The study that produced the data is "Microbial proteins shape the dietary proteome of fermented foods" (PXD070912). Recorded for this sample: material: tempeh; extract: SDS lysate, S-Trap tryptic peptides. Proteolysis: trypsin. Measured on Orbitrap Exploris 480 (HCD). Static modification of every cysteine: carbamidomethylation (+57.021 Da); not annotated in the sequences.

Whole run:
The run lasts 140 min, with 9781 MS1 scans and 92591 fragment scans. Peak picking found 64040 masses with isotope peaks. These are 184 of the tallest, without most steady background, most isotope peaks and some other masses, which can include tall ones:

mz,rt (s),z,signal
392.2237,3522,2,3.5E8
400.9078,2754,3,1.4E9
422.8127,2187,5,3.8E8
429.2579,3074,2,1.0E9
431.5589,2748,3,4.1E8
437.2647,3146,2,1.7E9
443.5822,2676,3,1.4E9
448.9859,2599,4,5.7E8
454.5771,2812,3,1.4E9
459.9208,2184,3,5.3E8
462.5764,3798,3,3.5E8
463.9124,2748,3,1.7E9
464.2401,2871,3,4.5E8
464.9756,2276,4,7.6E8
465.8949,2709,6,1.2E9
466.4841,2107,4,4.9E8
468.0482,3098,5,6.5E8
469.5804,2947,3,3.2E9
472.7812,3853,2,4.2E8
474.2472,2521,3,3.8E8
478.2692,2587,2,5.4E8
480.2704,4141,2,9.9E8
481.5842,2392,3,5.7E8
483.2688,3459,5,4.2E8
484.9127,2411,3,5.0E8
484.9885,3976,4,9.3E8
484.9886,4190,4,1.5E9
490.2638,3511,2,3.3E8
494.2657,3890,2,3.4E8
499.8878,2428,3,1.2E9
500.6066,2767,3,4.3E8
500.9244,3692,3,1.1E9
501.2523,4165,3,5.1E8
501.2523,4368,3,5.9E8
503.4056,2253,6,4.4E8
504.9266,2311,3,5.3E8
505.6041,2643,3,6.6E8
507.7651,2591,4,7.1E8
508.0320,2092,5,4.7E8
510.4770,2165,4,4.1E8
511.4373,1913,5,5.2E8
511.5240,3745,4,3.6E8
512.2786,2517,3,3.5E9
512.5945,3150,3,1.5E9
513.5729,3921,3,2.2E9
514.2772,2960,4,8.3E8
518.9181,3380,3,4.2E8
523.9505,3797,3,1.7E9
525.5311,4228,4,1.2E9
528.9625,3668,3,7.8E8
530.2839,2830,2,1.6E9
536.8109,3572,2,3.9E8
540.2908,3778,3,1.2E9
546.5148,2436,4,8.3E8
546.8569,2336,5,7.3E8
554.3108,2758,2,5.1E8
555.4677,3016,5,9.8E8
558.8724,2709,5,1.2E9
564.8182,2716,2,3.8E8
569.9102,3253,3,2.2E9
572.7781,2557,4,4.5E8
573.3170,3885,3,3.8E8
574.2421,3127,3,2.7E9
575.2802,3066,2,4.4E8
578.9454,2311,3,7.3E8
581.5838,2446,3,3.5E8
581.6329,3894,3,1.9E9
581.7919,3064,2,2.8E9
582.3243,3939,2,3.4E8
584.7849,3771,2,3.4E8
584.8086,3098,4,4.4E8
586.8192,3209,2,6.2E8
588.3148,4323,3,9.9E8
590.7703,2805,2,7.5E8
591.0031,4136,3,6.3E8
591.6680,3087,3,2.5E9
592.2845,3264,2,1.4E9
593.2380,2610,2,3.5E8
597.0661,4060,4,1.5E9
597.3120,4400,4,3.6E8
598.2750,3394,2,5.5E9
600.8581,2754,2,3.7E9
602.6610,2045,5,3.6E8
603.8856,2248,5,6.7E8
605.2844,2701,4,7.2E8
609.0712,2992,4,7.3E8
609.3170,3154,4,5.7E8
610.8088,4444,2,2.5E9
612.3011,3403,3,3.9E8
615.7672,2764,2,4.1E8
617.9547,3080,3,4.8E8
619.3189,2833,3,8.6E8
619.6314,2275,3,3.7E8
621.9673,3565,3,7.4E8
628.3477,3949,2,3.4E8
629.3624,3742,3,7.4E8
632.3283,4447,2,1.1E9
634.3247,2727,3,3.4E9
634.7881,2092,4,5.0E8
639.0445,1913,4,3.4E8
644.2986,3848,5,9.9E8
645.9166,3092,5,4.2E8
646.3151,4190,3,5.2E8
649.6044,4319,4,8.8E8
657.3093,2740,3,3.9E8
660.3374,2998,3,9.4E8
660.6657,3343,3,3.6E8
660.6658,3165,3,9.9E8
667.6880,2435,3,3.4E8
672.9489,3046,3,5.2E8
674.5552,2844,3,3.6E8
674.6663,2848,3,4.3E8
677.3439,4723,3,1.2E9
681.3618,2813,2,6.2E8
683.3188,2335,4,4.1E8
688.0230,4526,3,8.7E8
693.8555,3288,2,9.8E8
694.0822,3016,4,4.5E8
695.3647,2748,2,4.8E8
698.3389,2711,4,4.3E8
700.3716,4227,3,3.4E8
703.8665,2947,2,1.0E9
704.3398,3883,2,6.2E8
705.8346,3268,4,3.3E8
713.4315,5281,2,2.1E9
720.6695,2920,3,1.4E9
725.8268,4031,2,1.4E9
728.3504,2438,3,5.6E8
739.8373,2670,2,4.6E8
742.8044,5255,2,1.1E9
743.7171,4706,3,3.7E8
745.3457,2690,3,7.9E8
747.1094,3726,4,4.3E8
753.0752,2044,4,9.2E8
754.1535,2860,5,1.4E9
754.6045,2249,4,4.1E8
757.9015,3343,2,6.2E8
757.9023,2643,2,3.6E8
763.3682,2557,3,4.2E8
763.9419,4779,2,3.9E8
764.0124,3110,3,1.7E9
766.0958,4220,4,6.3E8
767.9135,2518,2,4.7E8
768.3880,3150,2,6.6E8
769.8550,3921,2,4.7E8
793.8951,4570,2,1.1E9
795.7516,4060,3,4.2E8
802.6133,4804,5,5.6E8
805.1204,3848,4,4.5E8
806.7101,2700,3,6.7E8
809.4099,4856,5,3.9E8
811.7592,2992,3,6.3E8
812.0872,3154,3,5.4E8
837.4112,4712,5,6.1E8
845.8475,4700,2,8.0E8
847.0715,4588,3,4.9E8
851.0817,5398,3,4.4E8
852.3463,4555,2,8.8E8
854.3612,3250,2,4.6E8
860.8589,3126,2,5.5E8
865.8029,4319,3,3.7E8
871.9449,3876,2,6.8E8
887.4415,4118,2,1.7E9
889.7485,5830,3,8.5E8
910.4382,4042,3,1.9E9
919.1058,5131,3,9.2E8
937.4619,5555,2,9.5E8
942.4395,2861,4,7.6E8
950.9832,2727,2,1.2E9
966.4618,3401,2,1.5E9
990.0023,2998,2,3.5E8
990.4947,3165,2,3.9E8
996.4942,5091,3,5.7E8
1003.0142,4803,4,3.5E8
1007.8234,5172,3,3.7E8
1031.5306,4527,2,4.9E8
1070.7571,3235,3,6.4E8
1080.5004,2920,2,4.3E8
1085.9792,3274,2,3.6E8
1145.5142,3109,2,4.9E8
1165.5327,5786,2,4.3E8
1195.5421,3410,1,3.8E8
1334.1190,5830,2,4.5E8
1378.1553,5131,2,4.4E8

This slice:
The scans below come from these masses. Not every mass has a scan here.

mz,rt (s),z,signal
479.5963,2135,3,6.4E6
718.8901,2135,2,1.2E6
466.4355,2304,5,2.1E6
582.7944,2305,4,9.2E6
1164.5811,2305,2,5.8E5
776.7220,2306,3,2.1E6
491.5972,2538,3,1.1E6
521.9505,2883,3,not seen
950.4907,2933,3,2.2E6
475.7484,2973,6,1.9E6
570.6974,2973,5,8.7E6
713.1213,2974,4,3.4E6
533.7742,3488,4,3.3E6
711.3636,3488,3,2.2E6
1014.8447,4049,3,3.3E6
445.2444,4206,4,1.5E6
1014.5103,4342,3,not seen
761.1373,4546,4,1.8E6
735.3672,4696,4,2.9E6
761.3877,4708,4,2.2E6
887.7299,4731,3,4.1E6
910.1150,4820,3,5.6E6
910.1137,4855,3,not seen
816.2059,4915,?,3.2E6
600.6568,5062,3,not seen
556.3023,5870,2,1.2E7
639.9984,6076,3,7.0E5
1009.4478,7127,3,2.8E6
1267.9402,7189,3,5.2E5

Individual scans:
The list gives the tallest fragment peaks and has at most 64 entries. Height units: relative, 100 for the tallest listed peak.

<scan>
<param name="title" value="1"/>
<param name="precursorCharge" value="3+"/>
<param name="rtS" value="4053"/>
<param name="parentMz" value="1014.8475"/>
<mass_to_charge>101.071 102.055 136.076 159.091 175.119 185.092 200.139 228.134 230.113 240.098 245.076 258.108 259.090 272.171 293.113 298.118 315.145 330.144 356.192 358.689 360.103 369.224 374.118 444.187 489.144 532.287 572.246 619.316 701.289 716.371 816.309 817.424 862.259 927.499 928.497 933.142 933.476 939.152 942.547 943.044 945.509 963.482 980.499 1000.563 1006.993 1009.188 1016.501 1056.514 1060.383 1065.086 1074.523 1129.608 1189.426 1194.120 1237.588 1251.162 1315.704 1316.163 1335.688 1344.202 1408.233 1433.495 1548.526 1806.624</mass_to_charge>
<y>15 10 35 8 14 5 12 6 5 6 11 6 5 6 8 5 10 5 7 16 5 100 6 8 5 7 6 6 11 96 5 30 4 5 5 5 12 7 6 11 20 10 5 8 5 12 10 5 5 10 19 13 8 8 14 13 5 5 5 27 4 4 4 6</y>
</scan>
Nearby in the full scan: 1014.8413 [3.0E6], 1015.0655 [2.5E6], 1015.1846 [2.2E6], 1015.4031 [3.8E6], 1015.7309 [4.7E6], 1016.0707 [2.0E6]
Matched peaks: no assignments
Peptide: none found

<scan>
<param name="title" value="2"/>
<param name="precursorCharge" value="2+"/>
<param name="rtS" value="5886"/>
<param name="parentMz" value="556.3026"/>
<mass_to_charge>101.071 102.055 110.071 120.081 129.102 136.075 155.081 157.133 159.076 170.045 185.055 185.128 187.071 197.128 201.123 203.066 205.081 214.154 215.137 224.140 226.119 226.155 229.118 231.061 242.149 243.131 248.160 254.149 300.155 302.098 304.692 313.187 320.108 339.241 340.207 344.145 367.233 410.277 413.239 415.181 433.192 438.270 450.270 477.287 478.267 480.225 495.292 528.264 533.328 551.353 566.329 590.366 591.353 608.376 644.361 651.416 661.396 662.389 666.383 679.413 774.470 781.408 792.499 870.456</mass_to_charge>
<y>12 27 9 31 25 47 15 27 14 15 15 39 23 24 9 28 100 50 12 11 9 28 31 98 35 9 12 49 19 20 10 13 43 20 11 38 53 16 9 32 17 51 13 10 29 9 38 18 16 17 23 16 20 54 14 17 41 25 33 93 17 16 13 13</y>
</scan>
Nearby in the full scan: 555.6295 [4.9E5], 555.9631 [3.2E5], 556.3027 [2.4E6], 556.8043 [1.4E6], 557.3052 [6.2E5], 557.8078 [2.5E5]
Matched peaks: 205.081: y2+, 320.108: y3+, 433.192: y4+, 870.456: y9+, 242.149: b2+, 495.292: b5+, 608.376: b6+, 679.413: b7+, 792.499: b8+, 187.071: y2-H2O+, 302.098: y3-H2O+, 415.181: y4-H2O+, 224.140: b2-H2O+, 478.267: b5-NH3+, 590.366: b6-H2O+, 591.353: b6-NH3+, 661.396: b7-H2O+, 662.389: b7-NH3+, 101.071: a1+, 214.154: a2+, 651.416: a7+, 155.081: internal-PG, 157.133: internal-LA-CO, 185.128: internal-LA, 201.123: internal-LD-CO, 203.066: internal-DD-CO, 229.118: internal-LD, 231.061: internal-DD, 254.149: internal-PGV, 300.155: internal-ALD, 344.145: internal-LDD, 367.233: internal-LPGV, 413.239: internal-LALD, 438.270: internal-PGVLA, 551.353: internal-PGVLAL
Peptide: QLPGVLALDDA
Match confidence: 99%
Runners-up: none

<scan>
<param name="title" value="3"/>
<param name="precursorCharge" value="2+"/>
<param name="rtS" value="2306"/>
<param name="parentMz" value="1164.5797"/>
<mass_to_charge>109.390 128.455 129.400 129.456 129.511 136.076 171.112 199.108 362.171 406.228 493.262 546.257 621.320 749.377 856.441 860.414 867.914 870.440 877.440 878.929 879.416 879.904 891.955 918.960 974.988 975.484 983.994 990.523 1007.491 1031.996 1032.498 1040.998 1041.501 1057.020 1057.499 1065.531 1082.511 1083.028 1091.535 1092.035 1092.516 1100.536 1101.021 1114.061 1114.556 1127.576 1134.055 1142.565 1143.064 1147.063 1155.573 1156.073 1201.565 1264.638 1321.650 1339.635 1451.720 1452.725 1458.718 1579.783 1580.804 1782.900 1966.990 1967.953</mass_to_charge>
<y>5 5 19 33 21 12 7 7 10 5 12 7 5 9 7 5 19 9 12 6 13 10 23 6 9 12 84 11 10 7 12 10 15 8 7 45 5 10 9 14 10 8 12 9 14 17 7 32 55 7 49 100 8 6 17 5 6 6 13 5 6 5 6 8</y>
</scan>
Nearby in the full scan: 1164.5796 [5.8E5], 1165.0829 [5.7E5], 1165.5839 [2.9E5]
Matched peaks: 406.228: y4+, 493.262: y5+, 621.320: y6+, 749.377: y7+, 877.440: y8+, 990.523: y9+, 1127.576: y10+, 1264.638: y11+, 1321.650: y12+, 1458.718: y13+, 1782.900: y16+, 891.955: y16++, 1966.990: y18+, 983.994: y18++, 1065.531: y19++, 1114.061: y20++, 199.108: b2+, 362.171: b3+, 546.257: b5+, 870.440: b8+, 1007.491: b9+, 1201.565: b11+, 1451.720: b13+, 1579.783: b14+, 1040.998: b19++, 1091.535: b20++, 860.414: y8-NH3+, 974.988: y18-H2O++, 975.484: y18-NH3++, 1057.020: y19-NH3++, 1031.996: b19-H2O++, 1032.498: b19-NH3++, 1082.511: b20-H2O++, 1083.028: b20-NH3++, 171.112: a2+, 1155.573: p-H2O++, 1156.073: p-NH3++, 136.076: imm Y, 1041.501: b19++ M+1, 1092.035: b20++ M+1, 1114.556: y20++ M+1, 1452.725: b13+ M+1
Peptide: TPYPSPNIHGHHLQQQSSATK
Match confidence: 99%
Runners-up: none

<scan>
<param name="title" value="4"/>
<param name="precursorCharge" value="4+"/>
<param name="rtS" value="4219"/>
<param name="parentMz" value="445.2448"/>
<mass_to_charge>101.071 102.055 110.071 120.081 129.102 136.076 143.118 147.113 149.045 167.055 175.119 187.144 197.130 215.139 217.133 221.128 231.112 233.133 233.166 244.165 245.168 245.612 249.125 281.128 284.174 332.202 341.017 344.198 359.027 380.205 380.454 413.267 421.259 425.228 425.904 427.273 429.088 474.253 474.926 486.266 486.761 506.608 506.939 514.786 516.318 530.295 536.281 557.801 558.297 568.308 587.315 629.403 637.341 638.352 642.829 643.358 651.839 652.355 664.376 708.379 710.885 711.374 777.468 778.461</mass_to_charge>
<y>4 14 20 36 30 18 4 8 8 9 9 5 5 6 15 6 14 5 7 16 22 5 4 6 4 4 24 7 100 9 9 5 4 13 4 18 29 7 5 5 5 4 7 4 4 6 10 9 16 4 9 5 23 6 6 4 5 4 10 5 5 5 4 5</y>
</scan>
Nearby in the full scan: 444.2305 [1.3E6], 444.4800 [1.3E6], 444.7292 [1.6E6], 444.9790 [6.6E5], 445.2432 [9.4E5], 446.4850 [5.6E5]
Matched peaks: 147.113: y1+, 284.174: y2+, 587.315: y10++, 651.839: y11++, 708.379: y12++, 215.139: b2+, 129.102: y1-H2O+, 642.829: y11-H2O++, 197.130: b2-H2O+, 344.198: b3-H2O+, 187.144: a2+, 102.055: imm E, 110.071: imm H, 120.081: imm F
Peptide: ITFLEDGETKFVLHK via the M+1 peak
Match confidence: 85%
Runners-up: none

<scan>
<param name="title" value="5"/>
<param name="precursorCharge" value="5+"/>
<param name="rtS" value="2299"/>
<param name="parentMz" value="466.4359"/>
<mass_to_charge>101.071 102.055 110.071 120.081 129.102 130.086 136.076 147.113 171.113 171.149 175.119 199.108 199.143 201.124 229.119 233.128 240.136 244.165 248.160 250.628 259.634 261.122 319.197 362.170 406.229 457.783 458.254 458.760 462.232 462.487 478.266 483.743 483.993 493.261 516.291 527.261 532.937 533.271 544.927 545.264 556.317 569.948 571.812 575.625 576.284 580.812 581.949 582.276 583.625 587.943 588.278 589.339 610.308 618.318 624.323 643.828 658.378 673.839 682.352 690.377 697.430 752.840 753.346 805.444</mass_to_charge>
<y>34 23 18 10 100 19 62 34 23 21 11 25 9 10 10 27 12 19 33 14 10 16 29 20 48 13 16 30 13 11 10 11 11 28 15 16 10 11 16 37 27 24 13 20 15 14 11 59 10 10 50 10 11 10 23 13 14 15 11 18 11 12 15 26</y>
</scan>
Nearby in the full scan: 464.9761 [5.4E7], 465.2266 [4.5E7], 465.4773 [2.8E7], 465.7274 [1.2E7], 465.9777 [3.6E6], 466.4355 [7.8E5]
The same neutral mass as scan 3, at another charge and at about the same time. Shared peaks include that scan's b2+, b3+, y4+ and y5+.
Matched peaks: 147.113: y1+, 248.160: y2+, 319.197: y3+, 406.229: y4+, 493.261: y5+, 199.108: b2+, 362.170: b3+, 527.261: b14+++, 569.948: b15+++, 129.102: y1-H2O+, 130.086: y1-NH3+, 171.113: a2+, 101.071: imm Q, 110.071: imm H, 136.076: imm Y
Peptide: TPYPSPNIHGHHLQQQSSATK
Match confidence: 90%
Runners-up: none

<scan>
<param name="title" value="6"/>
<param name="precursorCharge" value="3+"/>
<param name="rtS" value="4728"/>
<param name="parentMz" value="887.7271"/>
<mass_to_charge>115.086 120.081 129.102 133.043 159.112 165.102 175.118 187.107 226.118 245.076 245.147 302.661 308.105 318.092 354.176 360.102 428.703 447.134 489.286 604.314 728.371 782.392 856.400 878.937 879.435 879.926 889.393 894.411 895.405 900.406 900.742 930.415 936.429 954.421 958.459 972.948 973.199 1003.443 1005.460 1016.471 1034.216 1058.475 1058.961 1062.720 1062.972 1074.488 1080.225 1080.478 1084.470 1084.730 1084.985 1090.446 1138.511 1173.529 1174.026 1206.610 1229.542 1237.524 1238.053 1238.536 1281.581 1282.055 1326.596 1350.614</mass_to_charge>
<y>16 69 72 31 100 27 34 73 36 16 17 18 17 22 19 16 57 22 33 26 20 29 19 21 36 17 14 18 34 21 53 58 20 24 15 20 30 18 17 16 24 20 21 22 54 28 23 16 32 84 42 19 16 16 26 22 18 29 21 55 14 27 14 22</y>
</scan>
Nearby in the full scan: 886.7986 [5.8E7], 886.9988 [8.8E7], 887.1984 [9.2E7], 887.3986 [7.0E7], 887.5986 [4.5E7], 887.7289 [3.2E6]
Matched peaks: 930.415: y8+, 1090.446: y9+, 1237.524: y10+, 1058.475: y17++, 1238.053: y20++, 1281.581: y21++, 187.107: b2+, 129.102: y1-H2O+, 1229.542: y20-NH3++, 159.112: a2+, 318.092: internal-SDD, 354.176: internal-PQQ, 360.102: internal-DDE, 447.134: internal-SDDE, 120.081: imm F, 133.043: imm C(cam)
Peptide: VSDDEFNNYKLVFCPQQAEDDK
Match confidence: 90%
Runners-up: none

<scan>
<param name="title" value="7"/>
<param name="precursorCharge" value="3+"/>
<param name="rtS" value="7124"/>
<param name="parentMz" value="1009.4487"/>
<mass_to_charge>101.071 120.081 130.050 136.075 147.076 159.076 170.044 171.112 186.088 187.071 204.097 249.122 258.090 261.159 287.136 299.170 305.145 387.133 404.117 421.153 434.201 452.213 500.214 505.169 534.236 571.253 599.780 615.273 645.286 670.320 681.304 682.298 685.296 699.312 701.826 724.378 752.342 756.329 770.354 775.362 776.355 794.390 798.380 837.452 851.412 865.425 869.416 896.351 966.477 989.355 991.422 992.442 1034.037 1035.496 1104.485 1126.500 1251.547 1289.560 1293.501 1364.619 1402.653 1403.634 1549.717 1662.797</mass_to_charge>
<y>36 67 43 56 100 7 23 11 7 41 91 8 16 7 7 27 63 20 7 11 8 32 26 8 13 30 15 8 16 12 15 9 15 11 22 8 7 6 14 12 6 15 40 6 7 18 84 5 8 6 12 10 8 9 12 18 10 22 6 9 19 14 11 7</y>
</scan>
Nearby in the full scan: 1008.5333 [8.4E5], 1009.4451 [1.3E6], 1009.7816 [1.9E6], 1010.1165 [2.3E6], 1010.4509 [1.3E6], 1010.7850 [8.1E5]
Matched peaks: 147.076: y1+, 204.097: y2+, 305.145: y3+, 452.213: y4+, 615.273: y5+, 1293.501: y11+, 171.112: b2+, 299.170: b3+, 685.296: b6+, 798.380: b7+, 869.416: b8+, 966.477: b9+, 1126.500: b10+, 1289.560: b11+, 1402.653: b12+, 1549.717: b13+, 1662.797: b14+, 130.050: y1-NH3+, 186.088: y2-H2O+, 187.071: y2-NH3+, 287.136: y3-H2O+, 434.201: y4-H2O+, 851.412: b8-H2O+, 159.076: internal-TG, 249.122: internal-FT, 258.090: internal-PC, 261.159: internal-LF, 387.133: internal-PCE, 421.153: internal-PCY, 500.214: internal-PCEI, 505.169: internal-TCQD, 534.236: internal-PCYL, 571.253: internal-PCEIA, 681.304: internal-PCYLF, 794.390: internal-PCYLFL, 101.071: imm Q, 120.081: imm F, 136.075: imm Y
Peptide: VAQPCEIAPCYLFLATCQDSSYFTGQ
Match confidence: 99%
Runners-up: none

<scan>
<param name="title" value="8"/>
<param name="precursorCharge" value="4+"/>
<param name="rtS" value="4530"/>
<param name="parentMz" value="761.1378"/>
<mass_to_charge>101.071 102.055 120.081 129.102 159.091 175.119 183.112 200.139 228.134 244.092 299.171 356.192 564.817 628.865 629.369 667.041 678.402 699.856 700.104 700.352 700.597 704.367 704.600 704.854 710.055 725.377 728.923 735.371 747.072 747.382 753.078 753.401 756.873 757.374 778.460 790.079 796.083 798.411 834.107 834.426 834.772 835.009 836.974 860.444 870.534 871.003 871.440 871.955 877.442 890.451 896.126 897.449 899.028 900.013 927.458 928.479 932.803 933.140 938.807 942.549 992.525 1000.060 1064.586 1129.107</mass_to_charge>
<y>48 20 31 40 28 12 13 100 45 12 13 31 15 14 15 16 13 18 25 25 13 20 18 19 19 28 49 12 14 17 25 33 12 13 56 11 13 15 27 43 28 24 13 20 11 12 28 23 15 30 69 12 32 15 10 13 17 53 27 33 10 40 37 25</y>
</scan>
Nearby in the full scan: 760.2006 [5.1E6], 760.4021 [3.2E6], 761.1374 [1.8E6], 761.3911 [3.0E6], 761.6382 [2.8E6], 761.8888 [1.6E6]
Matched peaks: 175.119: y1+, 564.817: y11++, 628.865: y12++, 678.402: y13++, 728.923: y14++, 778.460: y15++, 835.009: y16++, 899.028: y18++, 942.549: y19++, 1000.060: y20++, 667.041: y20+++, 1064.586: y21++, 710.055: y21+++, 1129.107: y22++, 753.078: y22+++, 796.083: y23+++, 834.107: y24+++, 896.126: y26+++, 938.807: y27+++, 228.134: b2+, 356.192: b3+, 200.139: a2+, 756.873: p-NH3++++, 244.092: internal-EN, 299.171: internal-LQG, 101.071: imm Q, 102.055: imm E, 629.369: y12++ M+1
Peptide: NLQGENEEEDSGAIVTVKGGLRVTAPAMR
Match confidence: 99%
Runners-up: none

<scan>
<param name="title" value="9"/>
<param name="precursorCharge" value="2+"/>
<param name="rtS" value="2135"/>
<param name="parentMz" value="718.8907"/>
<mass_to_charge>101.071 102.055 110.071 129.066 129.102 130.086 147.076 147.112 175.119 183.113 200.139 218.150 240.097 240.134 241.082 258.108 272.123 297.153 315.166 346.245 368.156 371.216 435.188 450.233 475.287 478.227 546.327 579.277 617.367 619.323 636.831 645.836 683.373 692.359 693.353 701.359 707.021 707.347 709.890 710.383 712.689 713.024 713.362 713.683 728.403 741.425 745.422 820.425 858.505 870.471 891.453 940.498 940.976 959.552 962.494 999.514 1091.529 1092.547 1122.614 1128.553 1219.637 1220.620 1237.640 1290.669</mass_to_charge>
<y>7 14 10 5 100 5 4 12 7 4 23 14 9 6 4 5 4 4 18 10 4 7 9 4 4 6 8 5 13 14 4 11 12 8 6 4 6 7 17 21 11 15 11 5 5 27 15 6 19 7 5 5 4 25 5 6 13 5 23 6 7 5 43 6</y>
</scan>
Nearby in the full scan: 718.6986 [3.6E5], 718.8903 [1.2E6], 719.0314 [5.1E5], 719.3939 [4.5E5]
Matched peaks: 147.112: y1+, 218.150: y2+, 346.245: y3+, 475.287: y4+, 546.327: y5+, 617.367: y6+, 745.422: y7+, 858.505: y8+, 959.552: y9+, 1122.614: y10+, 1237.640: y11+, 619.323: y11++, 683.373: y12++, 200.139: b2+, 315.166: b3+, 478.227: b4+, 579.277: b5+, 692.359: b6+, 820.425: b7+, 891.453: b8+, 962.494: b9+, 1091.529: b10+, 1219.637: b11+, 1290.669: b12+, 645.836: b12++, 129.102: y1-H2O+, 130.086: y1-NH3+, 1220.620: y11-NH3+, 183.113: b2-NH3+, 297.153: b3-H2O+, 636.831: b12-H2O++, 450.233: a4+, 709.890: p-H2O++, 710.383: p-NH3++, 272.123: internal-AAE, 101.071: imm Q, 102.055: imm E
Peptide: AKDYTLQAAEKAK
Match confidence: 99%
Runners-up: none

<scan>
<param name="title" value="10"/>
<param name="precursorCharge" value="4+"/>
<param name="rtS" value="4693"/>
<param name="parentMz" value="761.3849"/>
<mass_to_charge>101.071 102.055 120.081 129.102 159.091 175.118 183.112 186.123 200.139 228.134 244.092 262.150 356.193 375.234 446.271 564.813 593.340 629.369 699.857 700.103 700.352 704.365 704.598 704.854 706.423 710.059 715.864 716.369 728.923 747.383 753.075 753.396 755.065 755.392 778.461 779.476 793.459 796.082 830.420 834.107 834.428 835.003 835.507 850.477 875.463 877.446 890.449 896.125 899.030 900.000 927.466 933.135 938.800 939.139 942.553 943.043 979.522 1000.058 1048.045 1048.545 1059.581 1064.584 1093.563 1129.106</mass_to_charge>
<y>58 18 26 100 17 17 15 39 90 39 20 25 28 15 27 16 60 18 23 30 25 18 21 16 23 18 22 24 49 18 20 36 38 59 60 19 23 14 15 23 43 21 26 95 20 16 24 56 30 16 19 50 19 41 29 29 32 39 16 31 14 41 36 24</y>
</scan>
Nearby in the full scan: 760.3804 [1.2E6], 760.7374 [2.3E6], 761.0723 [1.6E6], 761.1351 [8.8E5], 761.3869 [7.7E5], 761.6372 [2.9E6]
Compared with scan 8, the neutral mass is about 0.99 Da heavier. The peaks in common include scan 8's y18++, y19++, y20++, y21++, y21+++, y22++, y22+++ and y23+++. Moved by the same mass, divided by the ion's charge: that scan's y24+++ to 834.428, y27+++ to 939.139.
Matched peaks: 175.118: y1+, 564.813: y11++, 728.923: y14++, 778.461: y15++, 835.003: y16++, 899.030: y18++, 942.553: y19++, 1000.058: y20++, 1064.584: y21++, 710.059: y21+++, 1129.106: y22++, 753.075: y22+++, 796.082: y23+++, 834.428: y24+++, 877.446: y25+++, 939.139: y27+++, 228.134: b2+, 356.193: b3+, 200.139: a2+, 101.071: imm Q, 102.055: imm E, 835.507: y16++ M+1
Peptide: NLQGEN(deam)EEEDSGAIVTVKGGLRVTAPAMR
Match confidence: 65%
Runners-up: NLQGENEEEDSGAIVTVKGGLRVTAPAMR via the M+1 peak 25%
The 1 Da shift has two readings: isotope or deamidation.

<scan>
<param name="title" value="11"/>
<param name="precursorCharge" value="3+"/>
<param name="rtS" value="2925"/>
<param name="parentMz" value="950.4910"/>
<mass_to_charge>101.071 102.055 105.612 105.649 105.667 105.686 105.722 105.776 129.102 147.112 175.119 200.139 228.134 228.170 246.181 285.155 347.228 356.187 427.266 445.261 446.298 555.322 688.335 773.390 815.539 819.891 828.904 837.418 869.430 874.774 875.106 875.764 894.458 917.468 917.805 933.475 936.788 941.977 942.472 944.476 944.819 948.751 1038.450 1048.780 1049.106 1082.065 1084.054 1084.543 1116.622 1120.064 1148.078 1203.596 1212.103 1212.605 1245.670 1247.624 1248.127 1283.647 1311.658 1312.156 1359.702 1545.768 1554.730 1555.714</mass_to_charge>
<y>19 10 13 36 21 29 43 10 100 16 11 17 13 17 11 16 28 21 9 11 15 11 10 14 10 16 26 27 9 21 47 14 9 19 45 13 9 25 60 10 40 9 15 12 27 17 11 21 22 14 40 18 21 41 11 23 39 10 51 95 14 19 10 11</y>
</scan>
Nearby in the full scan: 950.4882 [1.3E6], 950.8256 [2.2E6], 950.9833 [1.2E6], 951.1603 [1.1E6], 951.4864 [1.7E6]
Matched peaks: 175.119: y1+, 445.261: y3+, 819.891: y14++, 933.475: y16++, 1084.054: y19++, 1148.078: y21++, 1212.103: y22++, 1247.624: y23++, 1311.658: y25++, 874.774: y25+++, 917.468: y26+++, 228.170: b2+, 427.266: b5+, 555.322: b6+, 1203.596: y22-NH3++, 944.476: p-H2O+++, 944.819: p-NH3+++, 101.071: imm Q, 102.055: imm E, 875.106: y25+++ M+1, 917.805: y26+++ M+1, 1212.605: y22++ M+1, 1248.127: y23++ M+1, 1312.156: y25++ M+1
Peptide: VKGAAQGATEAVKQTLGLGEHDQDNRR
Match confidence: 90%
Runners-up: none
Probably mixed in: NLQGENEGEDKGAIVTVK, 2+, precursor 950.98. Ions: 147.112: y1+, 228.134: b2+, 246.181: y2+, 347.228: y3+, 446.298: y4+, 815.539: y8+, 1116.622: y11+, 1245.670: y12+, 1359.702: y13+, 1545.768: y15+, 1554.730: b15+

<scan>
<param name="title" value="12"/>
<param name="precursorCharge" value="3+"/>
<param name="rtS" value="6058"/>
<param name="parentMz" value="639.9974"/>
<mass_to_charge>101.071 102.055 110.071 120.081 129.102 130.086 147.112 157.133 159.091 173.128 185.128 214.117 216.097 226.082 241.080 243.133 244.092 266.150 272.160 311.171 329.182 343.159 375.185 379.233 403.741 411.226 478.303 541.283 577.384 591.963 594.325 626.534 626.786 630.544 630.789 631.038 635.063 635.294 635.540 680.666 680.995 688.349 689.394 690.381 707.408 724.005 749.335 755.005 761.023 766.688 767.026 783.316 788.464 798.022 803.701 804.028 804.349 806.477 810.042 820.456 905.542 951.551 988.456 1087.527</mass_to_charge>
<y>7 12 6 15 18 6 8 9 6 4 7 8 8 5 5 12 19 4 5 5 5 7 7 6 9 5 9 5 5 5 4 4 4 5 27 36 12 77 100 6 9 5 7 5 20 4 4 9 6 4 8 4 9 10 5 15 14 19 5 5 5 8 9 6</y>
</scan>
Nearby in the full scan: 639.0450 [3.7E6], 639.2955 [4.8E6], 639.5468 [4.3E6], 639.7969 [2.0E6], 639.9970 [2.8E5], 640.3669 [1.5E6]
Matched peaks: 541.283: y5+, 688.349: y6+, 988.456: y9+, 1087.527: y10+, 185.128: b2+, 272.160: b3+, 157.133: a2+, 110.071: imm H, 120.081: imm F
Peptide: LASLADLFVNDAFGTAHR
Match confidence: 90%
Runners-up: none

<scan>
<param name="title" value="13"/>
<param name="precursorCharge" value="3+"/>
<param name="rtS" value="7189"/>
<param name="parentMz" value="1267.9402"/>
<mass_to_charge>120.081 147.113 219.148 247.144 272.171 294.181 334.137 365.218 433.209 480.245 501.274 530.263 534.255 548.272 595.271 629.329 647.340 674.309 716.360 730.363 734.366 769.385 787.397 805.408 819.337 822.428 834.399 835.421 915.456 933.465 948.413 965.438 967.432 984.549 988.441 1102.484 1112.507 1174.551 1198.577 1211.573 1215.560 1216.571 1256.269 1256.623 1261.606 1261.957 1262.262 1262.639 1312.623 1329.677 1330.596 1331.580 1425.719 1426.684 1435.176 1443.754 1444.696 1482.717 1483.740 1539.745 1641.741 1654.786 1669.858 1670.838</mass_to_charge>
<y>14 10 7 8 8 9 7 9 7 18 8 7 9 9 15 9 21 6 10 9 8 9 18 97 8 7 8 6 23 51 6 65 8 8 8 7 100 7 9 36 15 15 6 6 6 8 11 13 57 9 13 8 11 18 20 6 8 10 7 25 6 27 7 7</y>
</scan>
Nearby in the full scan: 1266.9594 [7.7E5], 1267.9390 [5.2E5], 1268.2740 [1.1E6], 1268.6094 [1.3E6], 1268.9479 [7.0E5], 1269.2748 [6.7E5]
Matched peaks: 147.113: y1+, 294.181: y2+, 365.218: y3+, 480.245: y4+, 595.271: y5+, 965.438: y8+, 1112.507: y9+, 1211.573: y10+, 1312.623: y11+, 1482.717: y13+, 1539.745: y14+, 1654.786: y15+, 1435.176: y26++, 247.144: b2+, 433.209: b4+, 534.255: b5+, 647.340: b6+, 734.366: b7+, 805.408: b8+, 933.465: b9+, 1329.677: b13+, 948.413: y8-NH3+, 629.329: b6-H2O+, 716.360: b7-H2O+, 787.397: b8-H2O+, 915.456: b9-H2O+, 1198.577: b12-H2O+, 1426.684: b14-NH3+, 219.148: a2+, 1262.262: p-NH3+++, 334.137: internal-FAD, 120.081: imm F
Peptide: VFADTLSAQPDALNTFNDNLDGGLTVFCPLDDAFK
Match confidence: 99%
Runners-up: none

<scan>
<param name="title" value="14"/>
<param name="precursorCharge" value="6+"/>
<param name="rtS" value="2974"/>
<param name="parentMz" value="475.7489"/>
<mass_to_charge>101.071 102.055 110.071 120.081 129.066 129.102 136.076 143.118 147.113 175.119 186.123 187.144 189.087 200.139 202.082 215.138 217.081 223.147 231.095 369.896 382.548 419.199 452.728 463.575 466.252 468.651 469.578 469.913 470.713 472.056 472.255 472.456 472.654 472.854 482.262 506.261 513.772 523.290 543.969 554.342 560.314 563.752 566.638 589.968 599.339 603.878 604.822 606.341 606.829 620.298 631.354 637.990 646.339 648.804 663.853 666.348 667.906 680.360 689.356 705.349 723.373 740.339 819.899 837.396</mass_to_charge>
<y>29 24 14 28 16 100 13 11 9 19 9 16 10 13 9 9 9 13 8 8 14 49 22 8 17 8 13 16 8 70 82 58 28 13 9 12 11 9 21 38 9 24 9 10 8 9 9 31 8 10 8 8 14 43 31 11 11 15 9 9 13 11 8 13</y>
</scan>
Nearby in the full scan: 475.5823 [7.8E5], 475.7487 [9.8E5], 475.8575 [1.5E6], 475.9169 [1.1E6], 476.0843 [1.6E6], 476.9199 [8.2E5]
Matched peaks: 175.119: y1+, 470.713: y7++, 563.752: y9++, 620.298: y10++, 648.804: y11++, 705.349: y12++, 819.899: y14++, 646.339: y17+++, 689.356: y18+++, 606.341: b13++, 666.348: b8-NH3+, 101.071: imm Q, 102.055: imm E, 110.071: imm H
Peptide: VKGAAQGATEAVKQTLGLGEHDQDNRR
Match confidence: 90%
Runners-up: none

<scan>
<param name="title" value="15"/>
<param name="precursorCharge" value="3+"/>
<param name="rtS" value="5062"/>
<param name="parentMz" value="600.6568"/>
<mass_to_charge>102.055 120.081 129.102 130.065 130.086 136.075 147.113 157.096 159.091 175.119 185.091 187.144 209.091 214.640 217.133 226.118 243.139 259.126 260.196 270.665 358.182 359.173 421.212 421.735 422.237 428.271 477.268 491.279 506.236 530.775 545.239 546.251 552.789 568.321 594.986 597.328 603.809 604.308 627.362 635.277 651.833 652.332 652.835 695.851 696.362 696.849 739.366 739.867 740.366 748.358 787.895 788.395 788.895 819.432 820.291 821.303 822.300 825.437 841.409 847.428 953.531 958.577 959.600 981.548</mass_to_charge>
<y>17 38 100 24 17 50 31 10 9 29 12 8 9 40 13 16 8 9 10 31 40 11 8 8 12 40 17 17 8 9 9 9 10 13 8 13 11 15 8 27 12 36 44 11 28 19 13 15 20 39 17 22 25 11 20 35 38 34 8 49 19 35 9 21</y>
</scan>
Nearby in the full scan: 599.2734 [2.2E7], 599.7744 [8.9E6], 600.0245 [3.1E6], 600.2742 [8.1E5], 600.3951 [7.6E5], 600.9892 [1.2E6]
Matched peaks: 147.113: y1+, 260.196: y2+, 597.328: y5+, 825.437: y7+, 953.531: y8+, 477.268: y8++, 506.236: b4+, 635.277: b5+, 748.358: b6+, 847.428: b7+, 552.789: b9++, 129.102: y1-H2O+, 130.086: y1-NH3+, 819.432: a7+, 594.986: p-NH3+++, 102.055: imm E, 136.075: imm Y
Peptide: ARYDEIVKEVSSYLK
Match confidence: 99%
Runners-up: none

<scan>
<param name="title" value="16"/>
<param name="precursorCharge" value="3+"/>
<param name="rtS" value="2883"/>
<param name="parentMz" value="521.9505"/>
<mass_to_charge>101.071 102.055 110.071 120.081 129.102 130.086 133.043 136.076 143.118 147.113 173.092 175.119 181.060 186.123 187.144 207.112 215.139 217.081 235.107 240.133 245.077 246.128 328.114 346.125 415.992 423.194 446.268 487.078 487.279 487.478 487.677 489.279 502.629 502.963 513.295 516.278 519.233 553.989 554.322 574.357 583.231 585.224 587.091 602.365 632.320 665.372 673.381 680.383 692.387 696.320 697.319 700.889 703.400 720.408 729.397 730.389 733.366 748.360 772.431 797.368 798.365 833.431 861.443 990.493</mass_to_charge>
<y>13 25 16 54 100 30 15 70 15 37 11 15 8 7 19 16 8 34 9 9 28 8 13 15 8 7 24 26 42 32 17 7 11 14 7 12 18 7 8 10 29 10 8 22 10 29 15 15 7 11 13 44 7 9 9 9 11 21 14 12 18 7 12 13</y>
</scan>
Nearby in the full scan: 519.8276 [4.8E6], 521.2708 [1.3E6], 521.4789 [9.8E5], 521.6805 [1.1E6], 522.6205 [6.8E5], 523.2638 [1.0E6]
Matched peaks: 147.113: y1+, 446.268: y4+, 574.357: y5+, 703.400: y6+, 665.372: y11++, 700.889: y12++, 235.107: b2+, 748.360: b6+, 861.443: b7+, 990.493: b8+, 129.102: y1-H2O+, 130.086: y1-NH3+, 692.387: y12-NH3++, 207.112: a2+, 516.278: p-NH3+++, 102.055: imm E, 136.076: imm Y
Peptide: YAIREDIEKGIEK
Match confidence: 99%
Runners-up: none

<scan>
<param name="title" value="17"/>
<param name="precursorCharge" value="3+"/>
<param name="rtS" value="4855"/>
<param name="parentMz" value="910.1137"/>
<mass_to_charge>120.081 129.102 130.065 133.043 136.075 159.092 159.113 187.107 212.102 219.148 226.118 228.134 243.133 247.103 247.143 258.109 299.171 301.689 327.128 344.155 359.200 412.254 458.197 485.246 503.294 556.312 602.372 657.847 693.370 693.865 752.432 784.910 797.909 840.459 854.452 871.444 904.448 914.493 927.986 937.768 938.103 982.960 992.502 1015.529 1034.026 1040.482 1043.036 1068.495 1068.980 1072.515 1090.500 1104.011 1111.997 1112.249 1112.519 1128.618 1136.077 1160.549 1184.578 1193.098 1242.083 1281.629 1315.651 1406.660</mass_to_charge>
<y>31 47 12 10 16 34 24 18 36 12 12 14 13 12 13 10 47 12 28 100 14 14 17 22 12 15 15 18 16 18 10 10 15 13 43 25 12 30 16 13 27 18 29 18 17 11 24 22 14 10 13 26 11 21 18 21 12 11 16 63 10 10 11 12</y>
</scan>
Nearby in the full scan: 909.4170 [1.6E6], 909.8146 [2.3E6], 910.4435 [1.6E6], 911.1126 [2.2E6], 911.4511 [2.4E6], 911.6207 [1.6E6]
Matched peaks: 247.103: y2+, 344.155: y3+, 458.197: y4+, 228.134: b2+, 299.171: b3+, 412.254: b4+, 752.432: b7+, 797.909: b15++, 871.444: b16++, 927.986: b17++, 992.502: b18++, 1043.036: b19++, 1136.077: b20++, 1193.098: b21++, 327.128: y3-NH3+, 1034.026: b19-H2O++, 1184.578: b21-NH3++, 212.102: internal-NP, 243.133: internal-IE, 120.081: imm F, 159.092: imm W
Peptide: LNALKPDNRIESEGGFIETWNPNN
Match confidence: 99%
Runners-up: none

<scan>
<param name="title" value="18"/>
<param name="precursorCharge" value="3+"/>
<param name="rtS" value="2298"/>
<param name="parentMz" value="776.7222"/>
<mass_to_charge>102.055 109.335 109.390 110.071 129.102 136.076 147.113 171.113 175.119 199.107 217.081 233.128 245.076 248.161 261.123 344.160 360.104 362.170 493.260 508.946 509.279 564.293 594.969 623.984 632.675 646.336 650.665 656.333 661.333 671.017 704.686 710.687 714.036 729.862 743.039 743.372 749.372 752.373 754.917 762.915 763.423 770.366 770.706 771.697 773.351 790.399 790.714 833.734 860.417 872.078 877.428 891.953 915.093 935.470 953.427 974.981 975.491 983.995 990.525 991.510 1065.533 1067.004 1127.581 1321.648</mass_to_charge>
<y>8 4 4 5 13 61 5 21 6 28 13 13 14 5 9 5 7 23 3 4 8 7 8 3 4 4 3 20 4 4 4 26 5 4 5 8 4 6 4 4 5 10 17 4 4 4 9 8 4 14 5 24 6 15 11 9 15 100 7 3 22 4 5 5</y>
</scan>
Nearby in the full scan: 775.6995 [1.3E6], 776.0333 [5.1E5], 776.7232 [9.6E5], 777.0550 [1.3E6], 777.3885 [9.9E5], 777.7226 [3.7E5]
The same neutral mass as scan 3, in a different charge state and at about the same time. The peaks in common include that scan's y7+, y8+, y9+, y10+, y12+, y16++, y18++ and y19++.
Matched peaks: 147.113: y1+, 248.161: y2+, 493.260: y5+, 749.372: y7+, 877.428: y8+, 990.525: y9+, 1127.581: y10+, 564.293: y10++, 1321.648: y12+, 661.333: y12++, 729.862: y13++, 891.953: y16++, 935.470: y17++, 983.995: y18++, 656.333: y18+++, 1065.533: y19++, 710.687: y19+++, 743.039: y20+++, 199.107: b2+, 362.170: b3+, 790.399: b14++, 129.102: y1-H2O+, 860.417: y8-NH3+, 974.981: y18-H2O++, 975.491: y18-NH3++, 344.160: b3-H2O+, 171.113: a2+, 233.128: internal-PY-CO, 261.123: internal-PY, 110.071: imm H, 136.076: imm Y, 743.372: y20+++ M+1
Peptide: TPYPSPNIHGHHLQQQSSATK
Match confidence: 99%
Runners-up: none

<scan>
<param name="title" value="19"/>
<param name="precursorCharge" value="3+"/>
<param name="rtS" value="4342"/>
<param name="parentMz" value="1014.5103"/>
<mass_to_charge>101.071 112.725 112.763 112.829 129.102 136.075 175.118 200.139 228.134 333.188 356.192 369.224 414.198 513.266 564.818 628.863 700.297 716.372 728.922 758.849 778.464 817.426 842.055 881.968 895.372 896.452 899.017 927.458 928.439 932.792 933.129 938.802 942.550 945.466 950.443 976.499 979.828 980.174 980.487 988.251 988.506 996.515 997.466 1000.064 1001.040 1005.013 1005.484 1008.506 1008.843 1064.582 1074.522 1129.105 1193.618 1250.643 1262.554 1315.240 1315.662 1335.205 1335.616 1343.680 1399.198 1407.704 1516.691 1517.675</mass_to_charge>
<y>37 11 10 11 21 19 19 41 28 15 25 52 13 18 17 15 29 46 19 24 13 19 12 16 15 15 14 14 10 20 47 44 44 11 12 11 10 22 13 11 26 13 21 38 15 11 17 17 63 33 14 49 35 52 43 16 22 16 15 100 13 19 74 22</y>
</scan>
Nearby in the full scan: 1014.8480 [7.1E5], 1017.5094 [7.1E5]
The same neutral mass as scan 8, at another charge, but 3 min earlier. Recurring here: scan 8's y14++, y15++, y18++, y19++, y20++, y21++, y22++ and y27+++.
Matched peaks: 175.118: y1+, 564.818: y11++, 628.863: y12++, 728.922: y14++, 778.464: y15++, 899.017: y18++, 942.550: y19++, 1000.064: y20++, 1064.582: y21++, 1129.105: y22++, 1193.618: y23++, 1250.643: y24++, 1343.680: y26++, 1407.704: y27++, 938.802: y27+++, 976.499: y28+++, 228.134: b2+, 356.192: b3+, 1399.198: y27-NH3++, 1005.484: b20-H2O++, 200.139: a2+, 1008.506: p-H2O+++, 1008.843: p-NH3+++, 101.071: imm Q
Peptide: NLQGENEEEDSGAIVTVKGGLRVTAPAMR
Match confidence: 99%
Runners-up: none

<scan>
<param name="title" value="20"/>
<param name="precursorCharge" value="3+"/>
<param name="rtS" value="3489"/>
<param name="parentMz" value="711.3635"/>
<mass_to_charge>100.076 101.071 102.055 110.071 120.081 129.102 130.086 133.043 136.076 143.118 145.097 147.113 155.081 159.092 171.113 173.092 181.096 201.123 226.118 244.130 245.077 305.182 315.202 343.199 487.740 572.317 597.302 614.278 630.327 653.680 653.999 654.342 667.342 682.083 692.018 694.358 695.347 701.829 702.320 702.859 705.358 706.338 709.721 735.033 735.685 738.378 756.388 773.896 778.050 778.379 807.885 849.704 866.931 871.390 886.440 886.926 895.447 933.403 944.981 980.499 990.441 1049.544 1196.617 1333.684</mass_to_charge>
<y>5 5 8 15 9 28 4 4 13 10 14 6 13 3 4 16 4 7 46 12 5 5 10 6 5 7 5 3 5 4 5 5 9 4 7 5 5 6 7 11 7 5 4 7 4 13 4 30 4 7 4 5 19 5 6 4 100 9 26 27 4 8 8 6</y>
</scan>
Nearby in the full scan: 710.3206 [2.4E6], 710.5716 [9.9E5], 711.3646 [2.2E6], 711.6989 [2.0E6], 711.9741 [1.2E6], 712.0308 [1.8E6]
Matched peaks: 147.113: y1+, 305.182: y3+, 1049.544: y10+, 1196.617: y11+, 1333.684: y12+, 667.342: y12++, 702.859: y13++, 738.378: y14++, 773.896: y15++, 866.931: y16++, 895.447: y17++, 944.981: y18++, 630.327: y18+++, 980.499: y19++, 653.999: y19+++, 173.092: b2+, 244.130: b3+, 343.199: b4+, 129.102: y1-H2O+, 130.086: y1-NH3+, 886.440: y17-H2O++, 886.926: y17-NH3++, 155.081: b2-H2O+, 226.118: b3-H2O+, 145.097: a2+, 315.202: a4+, 705.358: p-H2O+++, 143.118: internal-AV-CO, 171.113: internal-AV, 201.123: internal-TV, 102.055: imm E, 110.071: imm H, 120.081: imm F, 159.092: imm W
Peptide: ATAVGWAAAHFSAEKTVEGTK
Match confidence: 99%
Runners-up: none

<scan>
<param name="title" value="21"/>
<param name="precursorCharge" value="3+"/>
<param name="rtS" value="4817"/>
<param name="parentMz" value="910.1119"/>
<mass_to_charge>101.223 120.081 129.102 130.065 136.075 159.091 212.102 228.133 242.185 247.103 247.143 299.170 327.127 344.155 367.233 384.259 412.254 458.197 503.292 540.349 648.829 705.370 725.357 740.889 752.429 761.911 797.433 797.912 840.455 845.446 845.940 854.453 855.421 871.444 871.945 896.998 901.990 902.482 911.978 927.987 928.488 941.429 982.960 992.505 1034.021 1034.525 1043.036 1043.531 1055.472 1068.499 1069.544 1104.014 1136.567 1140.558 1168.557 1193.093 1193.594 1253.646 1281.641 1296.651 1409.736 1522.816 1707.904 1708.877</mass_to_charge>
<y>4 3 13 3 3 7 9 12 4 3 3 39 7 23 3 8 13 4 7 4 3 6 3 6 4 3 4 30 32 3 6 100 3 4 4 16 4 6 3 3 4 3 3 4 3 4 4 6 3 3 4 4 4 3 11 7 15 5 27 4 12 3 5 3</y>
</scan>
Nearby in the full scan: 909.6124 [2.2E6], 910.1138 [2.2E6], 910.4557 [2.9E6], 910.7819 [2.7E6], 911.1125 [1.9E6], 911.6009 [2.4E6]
Same precursor as scan 17. The peaks in common include that scan's b16++, b17++, b18++, b19++, b21++, y2+, y3+ and y4+.
Matched peaks: 247.103: y2+, 344.155: y3+, 458.197: y4+, 228.133: b2+, 299.170: b3+, 412.254: b4+, 540.349: b5+, 752.429: b7+, 740.889: b13++, 797.912: b15++, 871.444: b16++, 927.987: b17++, 992.505: b18++, 1043.036: b19++, 1193.093: b21++, 327.127: y3-NH3+, 1034.021: b19-H2O++, 1034.525: b19-NH3++, 384.259: a4+, 725.357: internal-PDNRIE, 120.081: imm F, 159.091: imm W, 871.945: b16++ M+1, 928.488: b17++ M+1, 1043.531: b19++ M+1, 1193.594: b21++ M+1
Peptide: LNALKPDNRIESEGGFIETWNPNN
Match confidence: 99%
Runners-up: none

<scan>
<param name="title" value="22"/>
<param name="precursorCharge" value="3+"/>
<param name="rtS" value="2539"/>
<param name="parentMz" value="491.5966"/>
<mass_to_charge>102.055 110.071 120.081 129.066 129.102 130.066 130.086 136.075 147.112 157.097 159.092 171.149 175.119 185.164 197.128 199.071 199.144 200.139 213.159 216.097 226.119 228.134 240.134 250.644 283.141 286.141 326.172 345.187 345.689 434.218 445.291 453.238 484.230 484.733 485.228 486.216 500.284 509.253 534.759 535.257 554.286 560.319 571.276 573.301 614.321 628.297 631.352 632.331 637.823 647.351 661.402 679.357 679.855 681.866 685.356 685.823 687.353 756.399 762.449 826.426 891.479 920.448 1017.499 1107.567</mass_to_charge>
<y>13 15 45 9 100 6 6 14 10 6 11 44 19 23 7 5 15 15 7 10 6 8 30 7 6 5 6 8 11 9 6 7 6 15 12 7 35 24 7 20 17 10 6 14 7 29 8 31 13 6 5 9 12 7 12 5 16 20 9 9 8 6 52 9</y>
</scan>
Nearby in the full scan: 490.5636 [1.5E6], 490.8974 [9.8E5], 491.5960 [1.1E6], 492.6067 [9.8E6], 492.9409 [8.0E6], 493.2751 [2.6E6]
Matched peaks: 147.112: y1+, 500.284: y5+, 250.644: y5++, 647.351: y6+, 920.448: y9+, 1017.499: y10+, 509.253: y10++, 573.301: y11++, 637.823: y12++, 687.353: y13++, 199.144: b2+, 826.426: b8+, 129.102: y1-H2O+, 130.086: y1-NH3+, 200.139: y2-H2O+, 171.149: a2+, 283.141: internal-PNA, 102.055: imm E, 120.081: imm F
Peptide: VVEKPGDTFPNAAK
Match confidence: 99%
Runners-up: none

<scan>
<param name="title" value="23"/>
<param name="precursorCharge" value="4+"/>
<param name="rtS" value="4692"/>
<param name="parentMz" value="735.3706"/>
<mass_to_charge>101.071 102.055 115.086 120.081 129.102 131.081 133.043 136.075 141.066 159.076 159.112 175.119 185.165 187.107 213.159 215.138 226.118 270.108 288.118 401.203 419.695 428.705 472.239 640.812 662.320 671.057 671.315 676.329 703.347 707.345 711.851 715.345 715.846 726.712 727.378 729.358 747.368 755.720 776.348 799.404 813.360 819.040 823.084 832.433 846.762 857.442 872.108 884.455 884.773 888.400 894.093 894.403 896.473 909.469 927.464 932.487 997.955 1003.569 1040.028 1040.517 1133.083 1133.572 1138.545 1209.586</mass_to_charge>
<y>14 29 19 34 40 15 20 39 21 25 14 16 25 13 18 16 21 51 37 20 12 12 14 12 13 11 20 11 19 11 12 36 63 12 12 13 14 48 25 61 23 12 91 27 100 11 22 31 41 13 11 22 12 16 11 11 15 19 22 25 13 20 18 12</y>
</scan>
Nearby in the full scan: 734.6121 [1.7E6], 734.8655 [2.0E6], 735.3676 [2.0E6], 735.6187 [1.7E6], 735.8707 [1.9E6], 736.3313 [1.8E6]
Matched peaks: 175.119: y1+, 1138.545: y10+, 1209.586: y11+, 640.812: y12++, 676.329: y13++, 711.851: y14++, 747.368: y15++, 832.433: y17++, 896.473: y18++, 1040.028: y21++, 726.712: y22+++, 1133.083: y23++, 755.720: y23+++, 799.404: y24+++, 823.084: y25+++, 846.762: y26+++, 884.455: y27+++, 927.464: y28+++, 159.076: b2+, 288.118: b3+, 401.203: b4+, 472.239: b5+, 703.347: y14-NH3++, 141.066: b2-H2O+, 270.108: b3-H2O+, 131.081: a2+, 159.112: internal-SV-CO, 187.107: internal-SV, 102.055: imm E, 136.075: imm Y
Peptide: ASELAAMSVDTAKGLAAAAAGENAKEYTAR
Match confidence: 99%
Runners-up: none

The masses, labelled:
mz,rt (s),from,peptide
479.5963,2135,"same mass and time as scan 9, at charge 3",AKDYTLQAAEKAK
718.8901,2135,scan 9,AKDYTLQAAEKAK
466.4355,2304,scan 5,TPYPSPNIHGHHLQQQSSATK
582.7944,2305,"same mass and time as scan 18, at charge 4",TPYPSPNIHGHHLQQQSSATK
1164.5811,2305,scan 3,TPYPSPNIHGHHLQQQSSATK
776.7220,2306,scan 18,TPYPSPNIHGHHLQQQSSATK
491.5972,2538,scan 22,VVEKPGDTFPNAAK
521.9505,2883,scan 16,YAIREDIEKGIEK
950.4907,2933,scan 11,VKGAAQGATEAVKQTLGLGEHDQDNRR
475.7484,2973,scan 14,VKGAAQGATEAVKQTLGLGEHDQDNRR
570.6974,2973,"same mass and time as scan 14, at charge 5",VKGAAQGATEAVKQTLGLGEHDQDNRR
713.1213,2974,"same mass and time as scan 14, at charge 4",VKGAAQGATEAVKQTLGLGEHDQDNRR
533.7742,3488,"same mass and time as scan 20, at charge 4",ATAVGWAAAHFSAEKTVEGTK
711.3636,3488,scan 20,ATAVGWAAAHFSAEKTVEGTK
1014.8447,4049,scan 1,unassigned
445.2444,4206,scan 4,ITFLEDGETKFVLHK via the M+1 peak
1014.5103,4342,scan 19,NLQGENEEEDSGAIVTVKGGLRVTAPAMR
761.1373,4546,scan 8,NLQGENEEEDSGAIVTVKGGLRVTAPAMR
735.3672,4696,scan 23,ASELAAMSVDTAKGLAAAAAGENAKEYTAR
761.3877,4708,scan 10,NLQGEN(deam)EEEDSGAIVTVKGGLRVTAPAMR (uncertain)
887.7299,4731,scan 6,VSDDEFNNYKLVFCPQQAEDDK
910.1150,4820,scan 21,LNALKPDNRIESEGGFIETWNPNN
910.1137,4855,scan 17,LNALKPDNRIESEGGFIETWNPNN
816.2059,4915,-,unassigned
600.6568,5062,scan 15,ARYDEIVKEVSSYLK
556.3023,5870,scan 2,QLPGVLALDDA
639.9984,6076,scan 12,LASLADLFVNDAFGTAHR
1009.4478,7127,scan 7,VAQPCEIAPCYLFLATCQDSSYFTGQ
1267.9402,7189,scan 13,VFADTLSAQPDALNTFNDNLDGGLTVFCPLDDAFK